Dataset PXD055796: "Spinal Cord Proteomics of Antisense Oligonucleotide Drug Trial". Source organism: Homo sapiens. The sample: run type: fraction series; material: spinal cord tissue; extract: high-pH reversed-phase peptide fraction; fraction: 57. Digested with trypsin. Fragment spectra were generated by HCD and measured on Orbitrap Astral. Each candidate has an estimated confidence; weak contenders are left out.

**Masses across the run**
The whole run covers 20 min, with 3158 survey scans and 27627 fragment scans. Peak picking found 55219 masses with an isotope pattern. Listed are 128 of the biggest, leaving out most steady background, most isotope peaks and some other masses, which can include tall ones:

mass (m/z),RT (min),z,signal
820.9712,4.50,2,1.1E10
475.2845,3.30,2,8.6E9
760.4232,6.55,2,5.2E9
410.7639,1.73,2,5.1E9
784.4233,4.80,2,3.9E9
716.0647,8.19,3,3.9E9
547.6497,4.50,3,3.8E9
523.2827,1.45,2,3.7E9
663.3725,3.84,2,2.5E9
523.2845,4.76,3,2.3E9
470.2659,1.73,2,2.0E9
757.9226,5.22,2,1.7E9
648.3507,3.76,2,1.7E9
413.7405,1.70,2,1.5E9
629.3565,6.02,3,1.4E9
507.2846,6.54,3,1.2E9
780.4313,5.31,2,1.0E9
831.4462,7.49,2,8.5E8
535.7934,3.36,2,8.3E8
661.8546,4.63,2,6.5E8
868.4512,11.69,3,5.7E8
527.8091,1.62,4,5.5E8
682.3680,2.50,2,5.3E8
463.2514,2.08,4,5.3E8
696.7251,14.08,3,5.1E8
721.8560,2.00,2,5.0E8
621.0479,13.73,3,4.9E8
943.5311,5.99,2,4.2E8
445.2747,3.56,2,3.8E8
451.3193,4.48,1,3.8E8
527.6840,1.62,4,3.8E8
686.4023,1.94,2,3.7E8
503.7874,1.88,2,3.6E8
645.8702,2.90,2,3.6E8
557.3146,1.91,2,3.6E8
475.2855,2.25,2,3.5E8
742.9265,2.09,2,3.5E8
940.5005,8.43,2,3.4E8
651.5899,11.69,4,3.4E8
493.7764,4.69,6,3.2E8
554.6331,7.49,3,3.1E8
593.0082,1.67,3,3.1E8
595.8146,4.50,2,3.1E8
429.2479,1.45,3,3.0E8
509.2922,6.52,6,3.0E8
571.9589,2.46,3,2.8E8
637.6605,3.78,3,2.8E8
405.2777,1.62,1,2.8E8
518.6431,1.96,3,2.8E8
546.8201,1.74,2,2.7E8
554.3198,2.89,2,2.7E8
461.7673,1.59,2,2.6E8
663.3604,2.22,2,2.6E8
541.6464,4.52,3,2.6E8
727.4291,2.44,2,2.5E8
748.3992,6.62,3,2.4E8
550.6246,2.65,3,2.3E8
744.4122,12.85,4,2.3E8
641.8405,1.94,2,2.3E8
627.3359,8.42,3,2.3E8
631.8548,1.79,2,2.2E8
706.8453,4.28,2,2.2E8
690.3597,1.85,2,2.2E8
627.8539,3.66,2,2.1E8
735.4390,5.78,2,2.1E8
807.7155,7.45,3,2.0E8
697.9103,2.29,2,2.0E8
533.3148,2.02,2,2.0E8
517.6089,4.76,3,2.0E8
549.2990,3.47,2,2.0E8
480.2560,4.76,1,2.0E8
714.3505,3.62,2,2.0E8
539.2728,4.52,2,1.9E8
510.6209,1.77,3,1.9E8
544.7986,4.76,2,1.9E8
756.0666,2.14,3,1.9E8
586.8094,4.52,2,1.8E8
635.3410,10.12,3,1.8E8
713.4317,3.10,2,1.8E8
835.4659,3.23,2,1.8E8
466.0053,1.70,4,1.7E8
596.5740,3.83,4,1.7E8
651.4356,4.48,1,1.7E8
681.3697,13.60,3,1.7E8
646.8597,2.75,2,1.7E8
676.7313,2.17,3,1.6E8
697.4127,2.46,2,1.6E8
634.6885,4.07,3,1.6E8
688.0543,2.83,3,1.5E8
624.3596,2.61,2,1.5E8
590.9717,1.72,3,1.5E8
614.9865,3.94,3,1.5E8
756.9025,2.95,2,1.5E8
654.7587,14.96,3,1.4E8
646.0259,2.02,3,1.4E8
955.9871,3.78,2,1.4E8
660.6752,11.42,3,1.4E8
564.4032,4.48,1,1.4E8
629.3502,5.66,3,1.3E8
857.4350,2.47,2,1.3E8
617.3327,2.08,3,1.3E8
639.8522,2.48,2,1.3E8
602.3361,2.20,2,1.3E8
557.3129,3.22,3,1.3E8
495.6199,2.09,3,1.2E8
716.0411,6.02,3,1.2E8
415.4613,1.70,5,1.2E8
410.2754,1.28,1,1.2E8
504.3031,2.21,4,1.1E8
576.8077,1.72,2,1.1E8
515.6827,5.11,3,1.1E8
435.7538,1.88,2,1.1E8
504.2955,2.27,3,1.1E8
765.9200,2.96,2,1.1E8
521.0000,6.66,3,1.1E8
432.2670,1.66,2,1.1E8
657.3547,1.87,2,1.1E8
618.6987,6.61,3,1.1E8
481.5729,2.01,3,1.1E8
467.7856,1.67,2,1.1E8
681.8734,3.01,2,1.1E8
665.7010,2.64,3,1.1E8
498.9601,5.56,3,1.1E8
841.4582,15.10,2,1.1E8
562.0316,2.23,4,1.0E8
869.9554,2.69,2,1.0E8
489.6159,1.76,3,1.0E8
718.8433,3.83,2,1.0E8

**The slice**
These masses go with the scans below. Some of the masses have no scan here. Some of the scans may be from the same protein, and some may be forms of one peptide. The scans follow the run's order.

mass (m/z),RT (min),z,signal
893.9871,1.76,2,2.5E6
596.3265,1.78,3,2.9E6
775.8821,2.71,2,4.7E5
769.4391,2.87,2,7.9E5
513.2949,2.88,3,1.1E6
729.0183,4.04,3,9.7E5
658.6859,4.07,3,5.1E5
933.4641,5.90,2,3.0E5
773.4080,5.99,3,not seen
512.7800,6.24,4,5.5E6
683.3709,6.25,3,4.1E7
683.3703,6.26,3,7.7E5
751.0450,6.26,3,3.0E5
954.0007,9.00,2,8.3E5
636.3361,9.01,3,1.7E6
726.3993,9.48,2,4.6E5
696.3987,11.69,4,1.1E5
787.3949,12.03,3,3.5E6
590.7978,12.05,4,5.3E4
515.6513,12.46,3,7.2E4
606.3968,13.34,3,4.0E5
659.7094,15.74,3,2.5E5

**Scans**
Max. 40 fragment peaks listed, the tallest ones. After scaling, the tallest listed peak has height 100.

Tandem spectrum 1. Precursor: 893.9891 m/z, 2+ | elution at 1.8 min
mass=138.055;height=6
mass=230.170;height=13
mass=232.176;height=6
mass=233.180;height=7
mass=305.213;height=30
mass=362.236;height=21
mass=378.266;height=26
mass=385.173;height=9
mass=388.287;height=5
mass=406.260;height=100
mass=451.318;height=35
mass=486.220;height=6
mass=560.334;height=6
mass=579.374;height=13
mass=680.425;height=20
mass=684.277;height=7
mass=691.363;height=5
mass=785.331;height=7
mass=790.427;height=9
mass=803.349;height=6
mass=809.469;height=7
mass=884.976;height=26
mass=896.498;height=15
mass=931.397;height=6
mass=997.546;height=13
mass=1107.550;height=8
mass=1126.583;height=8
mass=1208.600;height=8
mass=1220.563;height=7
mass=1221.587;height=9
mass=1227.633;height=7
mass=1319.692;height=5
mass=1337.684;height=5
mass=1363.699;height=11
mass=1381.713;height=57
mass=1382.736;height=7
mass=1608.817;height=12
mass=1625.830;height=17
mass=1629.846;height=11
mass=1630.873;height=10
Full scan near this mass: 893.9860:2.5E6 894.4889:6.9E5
Shortlist: {"[TMTpro]-TPGTETSETQK[TMTpro]": "99%"}
Source protein: Ankyrin-2 (ANK2, Q01484)
Fragment assignments: 305.21 (cleaved tag), 378.27 (a1), 385.17 (int(PGTE)), 406.26 (b1), 451.32 (y1), 486.22 (int(PGTET)), 560.33 (b3), 579.37 (y2), 680.43 (y3), 691.36 (y10++), 790.43 (b5), 809.47 (y4), 884.98 (precursor-H2O++), 896.50 (y5), 997.55 (y6), 1107.55 (b8), 1126.58 (y7), 1208.60 (b9), 1227.63 (y8), 1363.70 (y10-H2O), 1381.71 (y10)

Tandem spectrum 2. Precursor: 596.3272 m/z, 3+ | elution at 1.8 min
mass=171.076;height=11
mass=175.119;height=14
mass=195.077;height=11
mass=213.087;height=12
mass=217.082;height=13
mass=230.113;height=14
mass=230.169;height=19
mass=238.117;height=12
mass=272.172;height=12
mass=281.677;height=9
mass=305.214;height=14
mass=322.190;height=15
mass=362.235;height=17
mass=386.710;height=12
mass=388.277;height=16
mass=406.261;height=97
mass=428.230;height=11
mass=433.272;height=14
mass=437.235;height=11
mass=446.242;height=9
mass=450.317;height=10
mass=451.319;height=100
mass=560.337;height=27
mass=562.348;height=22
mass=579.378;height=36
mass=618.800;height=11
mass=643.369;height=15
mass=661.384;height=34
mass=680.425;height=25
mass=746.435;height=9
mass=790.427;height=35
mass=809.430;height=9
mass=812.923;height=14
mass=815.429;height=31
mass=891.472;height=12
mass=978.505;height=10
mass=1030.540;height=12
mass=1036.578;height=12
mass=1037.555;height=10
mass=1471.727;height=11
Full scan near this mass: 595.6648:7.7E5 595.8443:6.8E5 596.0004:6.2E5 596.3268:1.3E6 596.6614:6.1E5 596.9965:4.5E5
The same neutral mass as scan 1, at another charge and at about the same time. The peaks in common include that scan's b1, b3, b5, y1, y2 and y3.
Shortlist: {"[TMTpro]-TPGTETSETQK[TMTpro]": "99%"}
Source protein: Ankyrin-2 (ANK2, Q01484)
Fragment assignments: 217.08 (int(SE)), 230.11 (int(TQ)), 281.68 (y2-NH3++), 305.21 (cleaved tag), 406.26 (b1), 451.32 (y1), 560.34 (b3), 562.35 (y2-NH3), 579.38 (y2), 643.37 (b4-H2O), 661.38 (b4), 680.43 (y3), 790.43 (b5), 891.47 (b6), 978.51 (b7)

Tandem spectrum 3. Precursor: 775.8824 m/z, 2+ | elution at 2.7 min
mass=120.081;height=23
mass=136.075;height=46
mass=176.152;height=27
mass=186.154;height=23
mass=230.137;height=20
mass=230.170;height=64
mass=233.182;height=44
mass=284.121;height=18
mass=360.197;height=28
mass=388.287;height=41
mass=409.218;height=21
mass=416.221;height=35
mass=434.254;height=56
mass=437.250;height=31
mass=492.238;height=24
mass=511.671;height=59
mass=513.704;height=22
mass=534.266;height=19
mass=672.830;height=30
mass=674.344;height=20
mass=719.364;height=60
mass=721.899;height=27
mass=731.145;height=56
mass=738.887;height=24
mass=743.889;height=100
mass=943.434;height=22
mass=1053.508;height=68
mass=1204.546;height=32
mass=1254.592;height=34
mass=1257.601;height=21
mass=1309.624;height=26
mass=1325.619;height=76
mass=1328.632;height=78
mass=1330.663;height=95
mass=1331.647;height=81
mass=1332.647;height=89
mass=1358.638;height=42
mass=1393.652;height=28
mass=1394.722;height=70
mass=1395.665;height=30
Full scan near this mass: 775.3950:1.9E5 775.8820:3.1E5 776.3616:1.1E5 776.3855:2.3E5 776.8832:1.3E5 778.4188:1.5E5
Shortlist: {"[TMTpro]-ENGNYIM[Oxidation]YAR": "90%"}
Source protein: Disintegrin and metalloproteinase domain-containing protein 10 (ADAM10, O14672)
Fragment assignments: 136.08 (Imm-Y), 409.22 (y3), 434.25 (b1), 719.36 (b4), 743.89 (precursor-CH4SO++), 1053.51 (y9-CH4SO), 1358.64 (b9-H2O)

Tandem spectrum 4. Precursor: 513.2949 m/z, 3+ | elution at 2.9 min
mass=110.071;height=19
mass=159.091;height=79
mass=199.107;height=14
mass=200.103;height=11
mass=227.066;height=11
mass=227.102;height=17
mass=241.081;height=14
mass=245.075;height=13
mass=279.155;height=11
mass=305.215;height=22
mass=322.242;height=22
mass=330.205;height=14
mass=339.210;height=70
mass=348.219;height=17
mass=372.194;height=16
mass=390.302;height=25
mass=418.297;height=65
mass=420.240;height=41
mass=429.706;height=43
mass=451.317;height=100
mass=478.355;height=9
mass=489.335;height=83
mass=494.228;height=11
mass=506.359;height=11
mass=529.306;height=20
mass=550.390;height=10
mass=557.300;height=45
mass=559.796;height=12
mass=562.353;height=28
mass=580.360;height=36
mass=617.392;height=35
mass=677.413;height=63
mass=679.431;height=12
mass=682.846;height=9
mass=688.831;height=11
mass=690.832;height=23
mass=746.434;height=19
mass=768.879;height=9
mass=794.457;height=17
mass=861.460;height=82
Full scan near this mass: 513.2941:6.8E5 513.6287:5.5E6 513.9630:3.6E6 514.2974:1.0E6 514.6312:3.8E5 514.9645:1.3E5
Shortlist: {"[TMTpro]-IAQEDPEK[TMTpro]": "99%"}
Source protein: Zinc finger ZZ-type and EF-hand domain-containing protein 1 (ZZEF1, O43149)
Fragment assignments: 199.11 (int(PE-CO)), 200.10 (int(AQ)), 227.07 (int(ED-H2O)), 227.10 (int(PE)), 245.08 (int(ED)), 305.22 (cleaved tag), 330.21 (y3-H2O++), 339.21 (y3++), 390.30 (a1), 418.30 (b1), 451.32 (y1), 489.34 (b2), 562.35 (y2-H2O), 580.36 (y2), 617.39 (b3), 677.41 (y3), 746.43 (b4), 861.46 (b5)

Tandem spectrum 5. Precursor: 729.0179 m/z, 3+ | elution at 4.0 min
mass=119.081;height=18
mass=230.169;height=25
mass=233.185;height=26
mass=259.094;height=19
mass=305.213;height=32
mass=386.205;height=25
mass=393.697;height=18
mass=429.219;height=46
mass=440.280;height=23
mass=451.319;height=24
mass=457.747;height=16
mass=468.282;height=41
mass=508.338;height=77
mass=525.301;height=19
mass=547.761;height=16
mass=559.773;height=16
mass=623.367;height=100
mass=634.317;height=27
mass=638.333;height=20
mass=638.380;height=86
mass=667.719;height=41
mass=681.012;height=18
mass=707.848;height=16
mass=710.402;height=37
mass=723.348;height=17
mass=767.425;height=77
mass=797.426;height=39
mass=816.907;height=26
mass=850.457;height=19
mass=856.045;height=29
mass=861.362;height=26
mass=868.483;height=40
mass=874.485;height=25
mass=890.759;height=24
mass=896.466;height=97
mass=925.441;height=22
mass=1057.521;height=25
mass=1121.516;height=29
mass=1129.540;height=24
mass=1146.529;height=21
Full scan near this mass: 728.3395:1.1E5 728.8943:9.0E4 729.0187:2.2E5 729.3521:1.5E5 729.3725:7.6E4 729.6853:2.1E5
Shortlist: {"[TMTpro]-YGLEEC[Carbamidomethyl]TC[Carbamidomethyl]ASSDGK[TMTpro]": "99%"}
Source protein: Disintegrin and metalloproteinase domain-containing protein 10 (ADAM10, O14672)
Fragment assignments: 259.09 (int(EE)), 305.21 (cleaved tag), 440.28 (a1), 451.32 (y1), 468.28 (b1), 508.34 (y2), 525.30 (b2), 623.37 (y3), 638.38 (b3), 710.40 (y4), 723.35 (precursor-NH3+++), 767.43 (b4), 797.43 (y5), 850.46 (y6-H2O), 868.48 (y6), 896.47 (b5), 1129.54 (y8)

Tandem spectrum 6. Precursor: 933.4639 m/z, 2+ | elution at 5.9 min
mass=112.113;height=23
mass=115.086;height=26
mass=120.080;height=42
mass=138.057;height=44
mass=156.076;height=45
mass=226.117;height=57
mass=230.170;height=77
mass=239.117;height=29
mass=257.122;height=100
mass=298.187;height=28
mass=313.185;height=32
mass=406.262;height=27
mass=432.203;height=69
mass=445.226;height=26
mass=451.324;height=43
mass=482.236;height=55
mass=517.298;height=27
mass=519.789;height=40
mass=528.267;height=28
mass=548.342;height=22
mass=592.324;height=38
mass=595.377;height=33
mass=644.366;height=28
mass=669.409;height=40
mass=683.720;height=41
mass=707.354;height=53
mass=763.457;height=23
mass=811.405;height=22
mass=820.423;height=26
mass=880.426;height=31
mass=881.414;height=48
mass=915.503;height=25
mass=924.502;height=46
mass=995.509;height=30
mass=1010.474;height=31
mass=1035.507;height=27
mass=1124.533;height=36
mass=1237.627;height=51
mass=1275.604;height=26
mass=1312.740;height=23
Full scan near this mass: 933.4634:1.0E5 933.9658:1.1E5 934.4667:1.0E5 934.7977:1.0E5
Shortlist: {"[TMTpro]-TEGDSSATALFPQTH": "99%"}
Source protein: Ankyrin-2 (ANK2, Q01484)
Fragment assignments: 120.08 (Imm-F), 156.08 (y1), 239.12 (y2-H2O), 257.12 (y2), 406.26 (b1), 482.24 (y4), 517.30 (b2-H2O), 528.27 (y10-NH3++), 592.32 (b3), 707.35 (b4), 881.41 (b6), 1035.51 (b8-H2O), 1124.53 (b9), 1237.63 (b10)

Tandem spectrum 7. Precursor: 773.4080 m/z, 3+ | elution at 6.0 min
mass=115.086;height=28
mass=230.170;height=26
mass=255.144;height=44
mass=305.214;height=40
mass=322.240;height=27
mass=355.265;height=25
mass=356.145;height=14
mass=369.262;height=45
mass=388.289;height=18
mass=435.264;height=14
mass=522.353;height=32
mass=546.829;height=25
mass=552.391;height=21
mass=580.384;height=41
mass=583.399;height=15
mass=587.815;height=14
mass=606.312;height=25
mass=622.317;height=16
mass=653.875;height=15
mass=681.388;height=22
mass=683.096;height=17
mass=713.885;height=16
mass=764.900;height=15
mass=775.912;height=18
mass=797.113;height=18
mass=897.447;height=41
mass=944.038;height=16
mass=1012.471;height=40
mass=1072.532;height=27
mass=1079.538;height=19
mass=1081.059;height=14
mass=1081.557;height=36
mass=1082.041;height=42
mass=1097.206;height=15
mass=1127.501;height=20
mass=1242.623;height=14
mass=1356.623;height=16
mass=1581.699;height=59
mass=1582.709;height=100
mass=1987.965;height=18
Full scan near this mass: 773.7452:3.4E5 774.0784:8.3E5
Shortlist: {"[TMTpro]-K[TMTpro]PEEVDDEVFYSPR": "90%"}
Source protein: Ornithine transcarbamylase, mitochondrial (OTC, P00480)
Fragment assignments: 255.14 (y2-NH3), 305.21 (cleaved tag), 356.15 (int(PEE)), 369.26 (b1++), 546.83 (b4++), 653.88 (b6++), 775.91 (b8++), 897.45 (y7), 1012.47 (y8), 1127.50 (y9), 1581.70 (y13), 1582.71 (y13 isotope)

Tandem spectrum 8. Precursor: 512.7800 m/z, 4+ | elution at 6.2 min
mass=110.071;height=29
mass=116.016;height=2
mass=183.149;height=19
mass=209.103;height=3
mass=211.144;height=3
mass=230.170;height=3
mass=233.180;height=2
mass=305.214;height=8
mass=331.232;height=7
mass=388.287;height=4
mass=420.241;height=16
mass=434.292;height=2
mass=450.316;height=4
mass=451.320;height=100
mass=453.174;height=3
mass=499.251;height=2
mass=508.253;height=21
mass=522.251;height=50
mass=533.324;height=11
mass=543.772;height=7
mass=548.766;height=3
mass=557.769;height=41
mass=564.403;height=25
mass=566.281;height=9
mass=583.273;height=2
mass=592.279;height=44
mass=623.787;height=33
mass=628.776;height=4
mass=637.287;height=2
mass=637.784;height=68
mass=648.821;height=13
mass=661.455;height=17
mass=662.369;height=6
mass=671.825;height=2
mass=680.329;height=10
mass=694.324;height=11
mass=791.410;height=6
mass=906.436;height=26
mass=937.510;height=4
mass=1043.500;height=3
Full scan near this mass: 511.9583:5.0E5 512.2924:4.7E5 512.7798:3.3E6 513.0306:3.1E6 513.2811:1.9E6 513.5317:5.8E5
Shortlist: {"[TMTpro]-DLEEDHAC[Carbamidomethyl]IPIK[TMTpro]": "99%"}
Source protein: Elongation factor 2 (EEF2, P13639)
Fragment assignments: 110.07 (Imm-H), 183.15 (int(IP-CO)), 209.10 (int(HA)), 211.14 (int(IP)), 305.21 (cleaved tag), 331.23 (y3++), 420.24 (b1), 434.29 (y1-NH3), 451.32 (y1), 453.17 (int(EDHA)), 522.25 (b6++), 533.32 (b2), 548.77 (b7-H2O++), 557.77 (b7++), 564.40 (y2), 628.78 (b8-H2O++), 637.78 (b8++), 661.46 (y3), 662.37 (b3), 694.32 (b9++), 791.41 (b4), 906.44 (b5), 1043.50 (b6)

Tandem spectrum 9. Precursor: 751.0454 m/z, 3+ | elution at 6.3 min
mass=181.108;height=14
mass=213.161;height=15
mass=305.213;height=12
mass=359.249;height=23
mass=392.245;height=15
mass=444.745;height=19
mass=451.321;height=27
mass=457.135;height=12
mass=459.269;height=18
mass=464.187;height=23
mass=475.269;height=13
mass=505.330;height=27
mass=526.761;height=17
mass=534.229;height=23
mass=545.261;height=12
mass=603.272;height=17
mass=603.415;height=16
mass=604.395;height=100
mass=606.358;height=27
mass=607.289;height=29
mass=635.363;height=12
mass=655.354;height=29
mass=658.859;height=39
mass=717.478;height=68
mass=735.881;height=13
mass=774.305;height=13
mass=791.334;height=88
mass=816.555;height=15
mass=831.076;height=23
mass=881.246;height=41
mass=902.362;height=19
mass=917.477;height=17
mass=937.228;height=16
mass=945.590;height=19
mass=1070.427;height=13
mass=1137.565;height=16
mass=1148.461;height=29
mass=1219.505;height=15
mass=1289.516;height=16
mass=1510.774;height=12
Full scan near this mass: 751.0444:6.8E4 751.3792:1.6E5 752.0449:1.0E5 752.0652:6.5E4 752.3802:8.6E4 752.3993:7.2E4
Shortlist: {"[TMTpro]-SLVIVESADNQPETC[Carbamidomethyl]ER": "99%"}
Source protein: Ankyrin-2 (ANK2, Q01484)
Fragment assignments: 213.16 (int(LV)), 305.21 (cleaved tag), 392.25 (b1), 464.19 (y3), 505.33 (b2), 604.40 (b3), 717.48 (b4), 774.31 (y6-NH3), 791.33 (y6), 816.56 (b5), 902.36 (y7-NH3), 945.59 (b6), 1148.46 (y9), 1219.51 (y10), 1289.52 (y11-NH3)

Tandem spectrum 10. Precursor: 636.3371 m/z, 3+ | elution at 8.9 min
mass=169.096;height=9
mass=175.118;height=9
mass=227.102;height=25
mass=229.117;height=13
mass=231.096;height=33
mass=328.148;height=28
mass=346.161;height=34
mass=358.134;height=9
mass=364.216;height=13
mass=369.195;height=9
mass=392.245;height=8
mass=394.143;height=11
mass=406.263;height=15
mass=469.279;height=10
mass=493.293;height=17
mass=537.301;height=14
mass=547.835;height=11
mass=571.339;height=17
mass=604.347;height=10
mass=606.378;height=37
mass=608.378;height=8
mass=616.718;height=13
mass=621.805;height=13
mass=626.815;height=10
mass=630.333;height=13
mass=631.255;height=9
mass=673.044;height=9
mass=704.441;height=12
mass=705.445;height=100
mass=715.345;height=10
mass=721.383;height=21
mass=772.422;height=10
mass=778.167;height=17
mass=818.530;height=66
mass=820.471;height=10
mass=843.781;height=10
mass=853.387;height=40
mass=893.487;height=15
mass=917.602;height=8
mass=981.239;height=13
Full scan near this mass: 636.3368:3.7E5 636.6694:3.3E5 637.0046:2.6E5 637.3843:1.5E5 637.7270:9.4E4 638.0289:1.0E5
Shortlist: {"[TMTpro]-TSLVIVESADNQPET": "99%"}
Source protein: Ankyrin-2 (ANK2, Q01484)
Fragment assignments: 227.10 (int(PE)), 229.12 (int(VE)), 231.10 (y2-H2O), 328.15 (y3-H2O), 346.16 (y3), 358.13 (int(DNQ)), 406.26 (b1), 493.29 (b2), 606.38 (b3), 630.33 (precursor-H2O+++), 705.45 (b4), 818.53 (b5), 917.60 (b6)

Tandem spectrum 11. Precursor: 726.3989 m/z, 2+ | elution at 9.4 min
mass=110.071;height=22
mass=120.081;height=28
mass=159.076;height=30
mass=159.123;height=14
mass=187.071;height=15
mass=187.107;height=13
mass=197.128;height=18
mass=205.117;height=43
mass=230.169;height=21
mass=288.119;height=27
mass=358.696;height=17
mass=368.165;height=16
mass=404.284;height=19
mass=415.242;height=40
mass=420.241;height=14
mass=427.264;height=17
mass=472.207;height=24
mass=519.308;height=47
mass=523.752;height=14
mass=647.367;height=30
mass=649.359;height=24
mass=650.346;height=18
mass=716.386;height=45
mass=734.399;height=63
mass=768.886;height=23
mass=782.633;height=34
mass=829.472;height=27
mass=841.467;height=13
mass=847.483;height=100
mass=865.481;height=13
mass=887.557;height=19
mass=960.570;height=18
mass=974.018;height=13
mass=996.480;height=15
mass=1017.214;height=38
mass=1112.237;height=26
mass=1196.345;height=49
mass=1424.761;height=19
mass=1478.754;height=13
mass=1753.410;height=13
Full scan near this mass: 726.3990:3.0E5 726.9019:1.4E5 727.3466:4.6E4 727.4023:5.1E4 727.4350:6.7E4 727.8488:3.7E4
Shortlist: {"[TMTpro]-VDQSILTGESV": "99%"}
Source protein: Sarcoplasmic/endoplasmic reticulum calcium ATPase 2 (ATP2A2, P16615) (or a close relative)
Fragment assignments: 187.11 (y2-H2O), 205.12 (y2), 288.12 (int(TGE)), 404.28 (b1), 519.31 (b2), 647.37 (b3), 716.39 (b4-H2O), 734.40 (b4), 829.47 (b5-H2O), 847.48 (b5), 960.57 (b6)

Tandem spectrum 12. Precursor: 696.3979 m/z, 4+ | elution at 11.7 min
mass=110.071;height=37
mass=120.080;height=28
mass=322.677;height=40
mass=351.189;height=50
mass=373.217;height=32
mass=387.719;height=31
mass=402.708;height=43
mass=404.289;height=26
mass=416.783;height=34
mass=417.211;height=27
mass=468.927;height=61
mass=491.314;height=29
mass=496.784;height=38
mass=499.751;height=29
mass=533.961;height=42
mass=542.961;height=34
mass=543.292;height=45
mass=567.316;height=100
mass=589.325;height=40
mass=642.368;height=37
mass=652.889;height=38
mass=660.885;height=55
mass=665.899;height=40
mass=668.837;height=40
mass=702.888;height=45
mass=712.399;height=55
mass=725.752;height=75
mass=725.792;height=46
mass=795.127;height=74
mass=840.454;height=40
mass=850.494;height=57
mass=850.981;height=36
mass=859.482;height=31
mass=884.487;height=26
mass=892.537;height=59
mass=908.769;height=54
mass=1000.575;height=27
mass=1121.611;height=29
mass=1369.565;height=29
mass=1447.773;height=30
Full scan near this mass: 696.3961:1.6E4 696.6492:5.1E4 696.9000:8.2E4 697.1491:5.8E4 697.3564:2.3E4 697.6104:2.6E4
Shortlist: {"[TMTpro]-IMSHLGPHLNVVNLLGAC[Carbamidomethyl]TK[TMTpro]": "90%"}
Source protein: Platelet-derived growth factor receptor beta (PDGFRB, P09619)
Fragment assignments: 110.07 (Imm-H), 468.93 (b10+++), 589.33 (b8++), 702.89 (b10++), 712.40 (y3), 840.45 (y5), 1000.58 (b16++)

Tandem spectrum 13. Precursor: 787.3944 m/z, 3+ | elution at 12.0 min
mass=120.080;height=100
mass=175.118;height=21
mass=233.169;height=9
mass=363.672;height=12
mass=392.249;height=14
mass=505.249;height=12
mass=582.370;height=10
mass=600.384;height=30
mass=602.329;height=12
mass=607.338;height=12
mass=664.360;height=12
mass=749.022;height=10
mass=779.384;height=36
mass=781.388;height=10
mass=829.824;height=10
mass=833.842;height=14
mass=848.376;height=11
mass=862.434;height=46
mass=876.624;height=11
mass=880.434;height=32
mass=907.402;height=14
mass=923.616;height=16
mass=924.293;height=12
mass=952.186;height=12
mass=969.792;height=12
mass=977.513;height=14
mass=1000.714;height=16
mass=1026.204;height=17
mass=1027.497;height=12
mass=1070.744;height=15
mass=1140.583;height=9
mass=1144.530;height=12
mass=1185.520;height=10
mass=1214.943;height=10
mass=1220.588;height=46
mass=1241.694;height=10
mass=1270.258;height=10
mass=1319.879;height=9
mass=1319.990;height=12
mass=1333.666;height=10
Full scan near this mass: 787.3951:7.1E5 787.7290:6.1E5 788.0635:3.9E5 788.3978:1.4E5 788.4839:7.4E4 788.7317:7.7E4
Shortlist: {"[TMTpro]-STNGDTFLGGEDFDQALLR": "99%"}
Source protein: Stress-70 protein, mitochondrial (HSPA9, P38646)
Fragment assignments: 120.08 (Imm-F), 175.12 (y1), 392.25 (b1), 600.38 (y5), 607.34 (b3), 664.36 (b4), 779.38 (b5), 781.39 (precursor-H2O+++), 862.43 (b6-H2O), 880.43 (b6), 977.51 (y8), 1027.50 (b7), 1140.58 (b8), 1220.59 (y11), 1333.67 (y12)

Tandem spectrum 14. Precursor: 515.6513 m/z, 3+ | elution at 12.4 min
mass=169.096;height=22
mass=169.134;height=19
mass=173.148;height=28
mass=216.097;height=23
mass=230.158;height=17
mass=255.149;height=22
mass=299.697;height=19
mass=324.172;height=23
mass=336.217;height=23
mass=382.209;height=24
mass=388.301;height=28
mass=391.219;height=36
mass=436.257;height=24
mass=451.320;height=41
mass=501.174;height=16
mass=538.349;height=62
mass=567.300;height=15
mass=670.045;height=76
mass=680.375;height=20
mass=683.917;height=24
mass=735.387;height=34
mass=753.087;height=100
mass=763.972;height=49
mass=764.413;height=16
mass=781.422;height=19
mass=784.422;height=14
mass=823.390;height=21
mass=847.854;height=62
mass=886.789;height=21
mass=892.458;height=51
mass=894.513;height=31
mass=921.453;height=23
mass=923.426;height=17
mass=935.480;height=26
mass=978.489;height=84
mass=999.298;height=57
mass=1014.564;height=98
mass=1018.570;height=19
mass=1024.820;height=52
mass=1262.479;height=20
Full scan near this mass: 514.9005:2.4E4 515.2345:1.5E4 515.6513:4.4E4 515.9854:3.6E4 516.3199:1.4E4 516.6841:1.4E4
Shortlist: {"[TMTpro]-MMLTLISK[TMTpro]": "99%"}
Source protein: Sperm-associated antigen 1 (SPAG1, Q07617)
Fragment assignments: 436.26 (b1), 451.32 (y1), 538.35 (y2), 567.30 (b2), 680.38 (b3), 781.42 (b4), 894.51 (b5)

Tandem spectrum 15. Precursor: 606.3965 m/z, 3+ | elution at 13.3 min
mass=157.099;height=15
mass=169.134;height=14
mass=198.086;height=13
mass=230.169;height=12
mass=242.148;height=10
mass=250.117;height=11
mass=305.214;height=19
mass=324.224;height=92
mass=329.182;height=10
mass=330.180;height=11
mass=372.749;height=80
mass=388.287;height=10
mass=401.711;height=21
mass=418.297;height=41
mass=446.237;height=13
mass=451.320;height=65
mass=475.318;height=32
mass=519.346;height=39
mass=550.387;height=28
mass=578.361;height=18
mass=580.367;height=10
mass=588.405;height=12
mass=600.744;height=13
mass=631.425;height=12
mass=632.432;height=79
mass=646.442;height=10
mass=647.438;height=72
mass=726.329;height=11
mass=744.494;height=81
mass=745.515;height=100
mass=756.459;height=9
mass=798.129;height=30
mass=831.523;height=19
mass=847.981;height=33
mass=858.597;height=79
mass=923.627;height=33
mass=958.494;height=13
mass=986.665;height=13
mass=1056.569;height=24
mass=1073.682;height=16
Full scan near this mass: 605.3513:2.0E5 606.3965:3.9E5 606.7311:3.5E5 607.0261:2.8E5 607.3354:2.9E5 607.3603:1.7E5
Shortlist: {"[TMTpro]-ITLLLQSPPVK[TMTpro]": "99%"}
Source protein: E3 ubiquitin-protein ligase HECW2 (HECW2, Q9P2P5)
Fragment assignments: 242.15 (int(LQ)), 305.21 (cleaved tag), 324.22 (y3++), 329.18 (int(LQS)), 372.75 (y4++), 418.30 (b1), 451.32 (y1), 519.35 (b2), 550.39 (y2), 632.43 (b3), 647.44 (y3), 744.49 (y4), 745.52 (b4), 831.52 (y5), 858.60 (b5), 986.67 (b6), 1073.68 (b7)

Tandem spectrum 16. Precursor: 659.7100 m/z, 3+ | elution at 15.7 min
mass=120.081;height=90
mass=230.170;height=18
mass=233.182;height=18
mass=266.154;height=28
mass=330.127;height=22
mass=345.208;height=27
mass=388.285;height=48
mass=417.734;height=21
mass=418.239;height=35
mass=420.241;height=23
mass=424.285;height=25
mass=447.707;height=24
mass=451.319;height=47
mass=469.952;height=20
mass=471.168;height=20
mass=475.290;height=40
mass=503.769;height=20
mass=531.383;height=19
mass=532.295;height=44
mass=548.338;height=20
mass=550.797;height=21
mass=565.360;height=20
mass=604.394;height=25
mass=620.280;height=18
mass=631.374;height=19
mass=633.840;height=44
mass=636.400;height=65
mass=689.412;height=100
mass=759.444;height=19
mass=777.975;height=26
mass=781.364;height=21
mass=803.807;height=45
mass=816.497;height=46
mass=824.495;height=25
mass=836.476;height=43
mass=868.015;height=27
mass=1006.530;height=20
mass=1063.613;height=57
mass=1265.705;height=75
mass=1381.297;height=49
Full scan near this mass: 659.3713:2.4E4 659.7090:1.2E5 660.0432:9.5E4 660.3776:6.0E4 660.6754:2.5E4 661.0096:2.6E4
Shortlist: {"[TMTpro]-DLVGFLNMFANK[TMTpro]": "99%"}
Source protein: E3 ubiquitin-protein ligase HECW2 (HECW2, Q9P2P5)
Fragment assignments: 120.08 (Imm-F), 420.24 (b1), 451.32 (y1), 548.34 (y2-NH3), 565.36 (y2), 604.39 (a3), 636.40 (y3), 689.41 (b4), 836.48 (b5), 1063.61 (b7)

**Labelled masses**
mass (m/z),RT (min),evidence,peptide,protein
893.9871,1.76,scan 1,[TMTpro]-TPGTETSETQK[TMTpro],ANK2
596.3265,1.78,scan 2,[TMTpro]-TPGTETSETQK[TMTpro],ANK2
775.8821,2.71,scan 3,[TMTpro]-ENGNYIM[Oxidation]YAR,ADAM10
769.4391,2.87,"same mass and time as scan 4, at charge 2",[TMTpro]-IAQEDPEK[TMTpro],ZZEF1
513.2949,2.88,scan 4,[TMTpro]-IAQEDPEK[TMTpro],ZZEF1
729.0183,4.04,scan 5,[TMTpro]-YGLEEC[Carbamidomethyl]TC[Carbamidomethyl]ASSDGK[TMTpro],ADAM10
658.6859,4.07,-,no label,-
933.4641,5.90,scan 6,[TMTpro]-TEGDSSATALFPQTH,ANK2
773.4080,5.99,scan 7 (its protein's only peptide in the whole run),[TMTpro]-K[TMTpro]PEEVDDEVFYSPR,OTC (rests on one peptide)
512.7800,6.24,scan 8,[TMTpro]-DLEEDHAC[Carbamidomethyl]IPIK[TMTpro],EEF2
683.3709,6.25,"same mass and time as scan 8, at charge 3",[TMTpro]-DLEEDHAC[Carbamidomethyl]IPIK[TMTpro],EEF2
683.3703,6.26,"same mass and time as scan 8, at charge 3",[TMTpro]-DLEEDHAC[Carbamidomethyl]IPIK[TMTpro],EEF2
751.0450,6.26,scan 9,[TMTpro]-SLVIVESADNQPETC[Carbamidomethyl]ER,ANK2
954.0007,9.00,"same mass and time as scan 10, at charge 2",[TMTpro]-TSLVIVESADNQPET,ANK2
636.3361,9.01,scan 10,[TMTpro]-TSLVIVESADNQPET,ANK2
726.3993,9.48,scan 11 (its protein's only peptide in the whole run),[TMTpro]-VDQSILTGESV,ATP2A2 (or a close relative) (rests on one peptide)
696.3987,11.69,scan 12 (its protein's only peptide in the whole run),[TMTpro]-IMSHLGPHLNVVNLLGAC[Carbamidomethyl]TK[TMTpro],PDGFRB (rests on one peptide)
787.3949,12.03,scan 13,[TMTpro]-STNGDTFLGGEDFDQALLR,HSPA9
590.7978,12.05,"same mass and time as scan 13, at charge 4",[TMTpro]-STNGDTFLGGEDFDQALLR,HSPA9
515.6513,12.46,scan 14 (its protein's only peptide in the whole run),[TMTpro]-MMLTLISK[TMTpro],SPAG1 (rests on one peptide)
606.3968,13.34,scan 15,[TMTpro]-ITLLLQSPPVK[TMTpro],HECW2
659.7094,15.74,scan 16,[TMTpro]-DLVGFLNMFANK[TMTpro],HECW2

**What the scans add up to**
- Scans 1, 2, 6, 9 and 10: 4 peptides of Ankyrin-2 (ANK2, Q01484). These scans cover residues 3731-3745, 3776-3786 and 3844-3861 of its 3957 residues.
- Scans 3 and 5: 2 peptides of Disintegrin and metalloproteinase domain-containing protein 10 (ADAM10, O14672). These scans cover residues 411-420 and 575-588 of its 748 residues.
- Scans 15 and 16: 2 peptides of E3 ubiquitin-protein ligase HECW2 (HECW2, Q9P2P5). These scans cover residues 913-923 and 972-983 of its 1572 residues.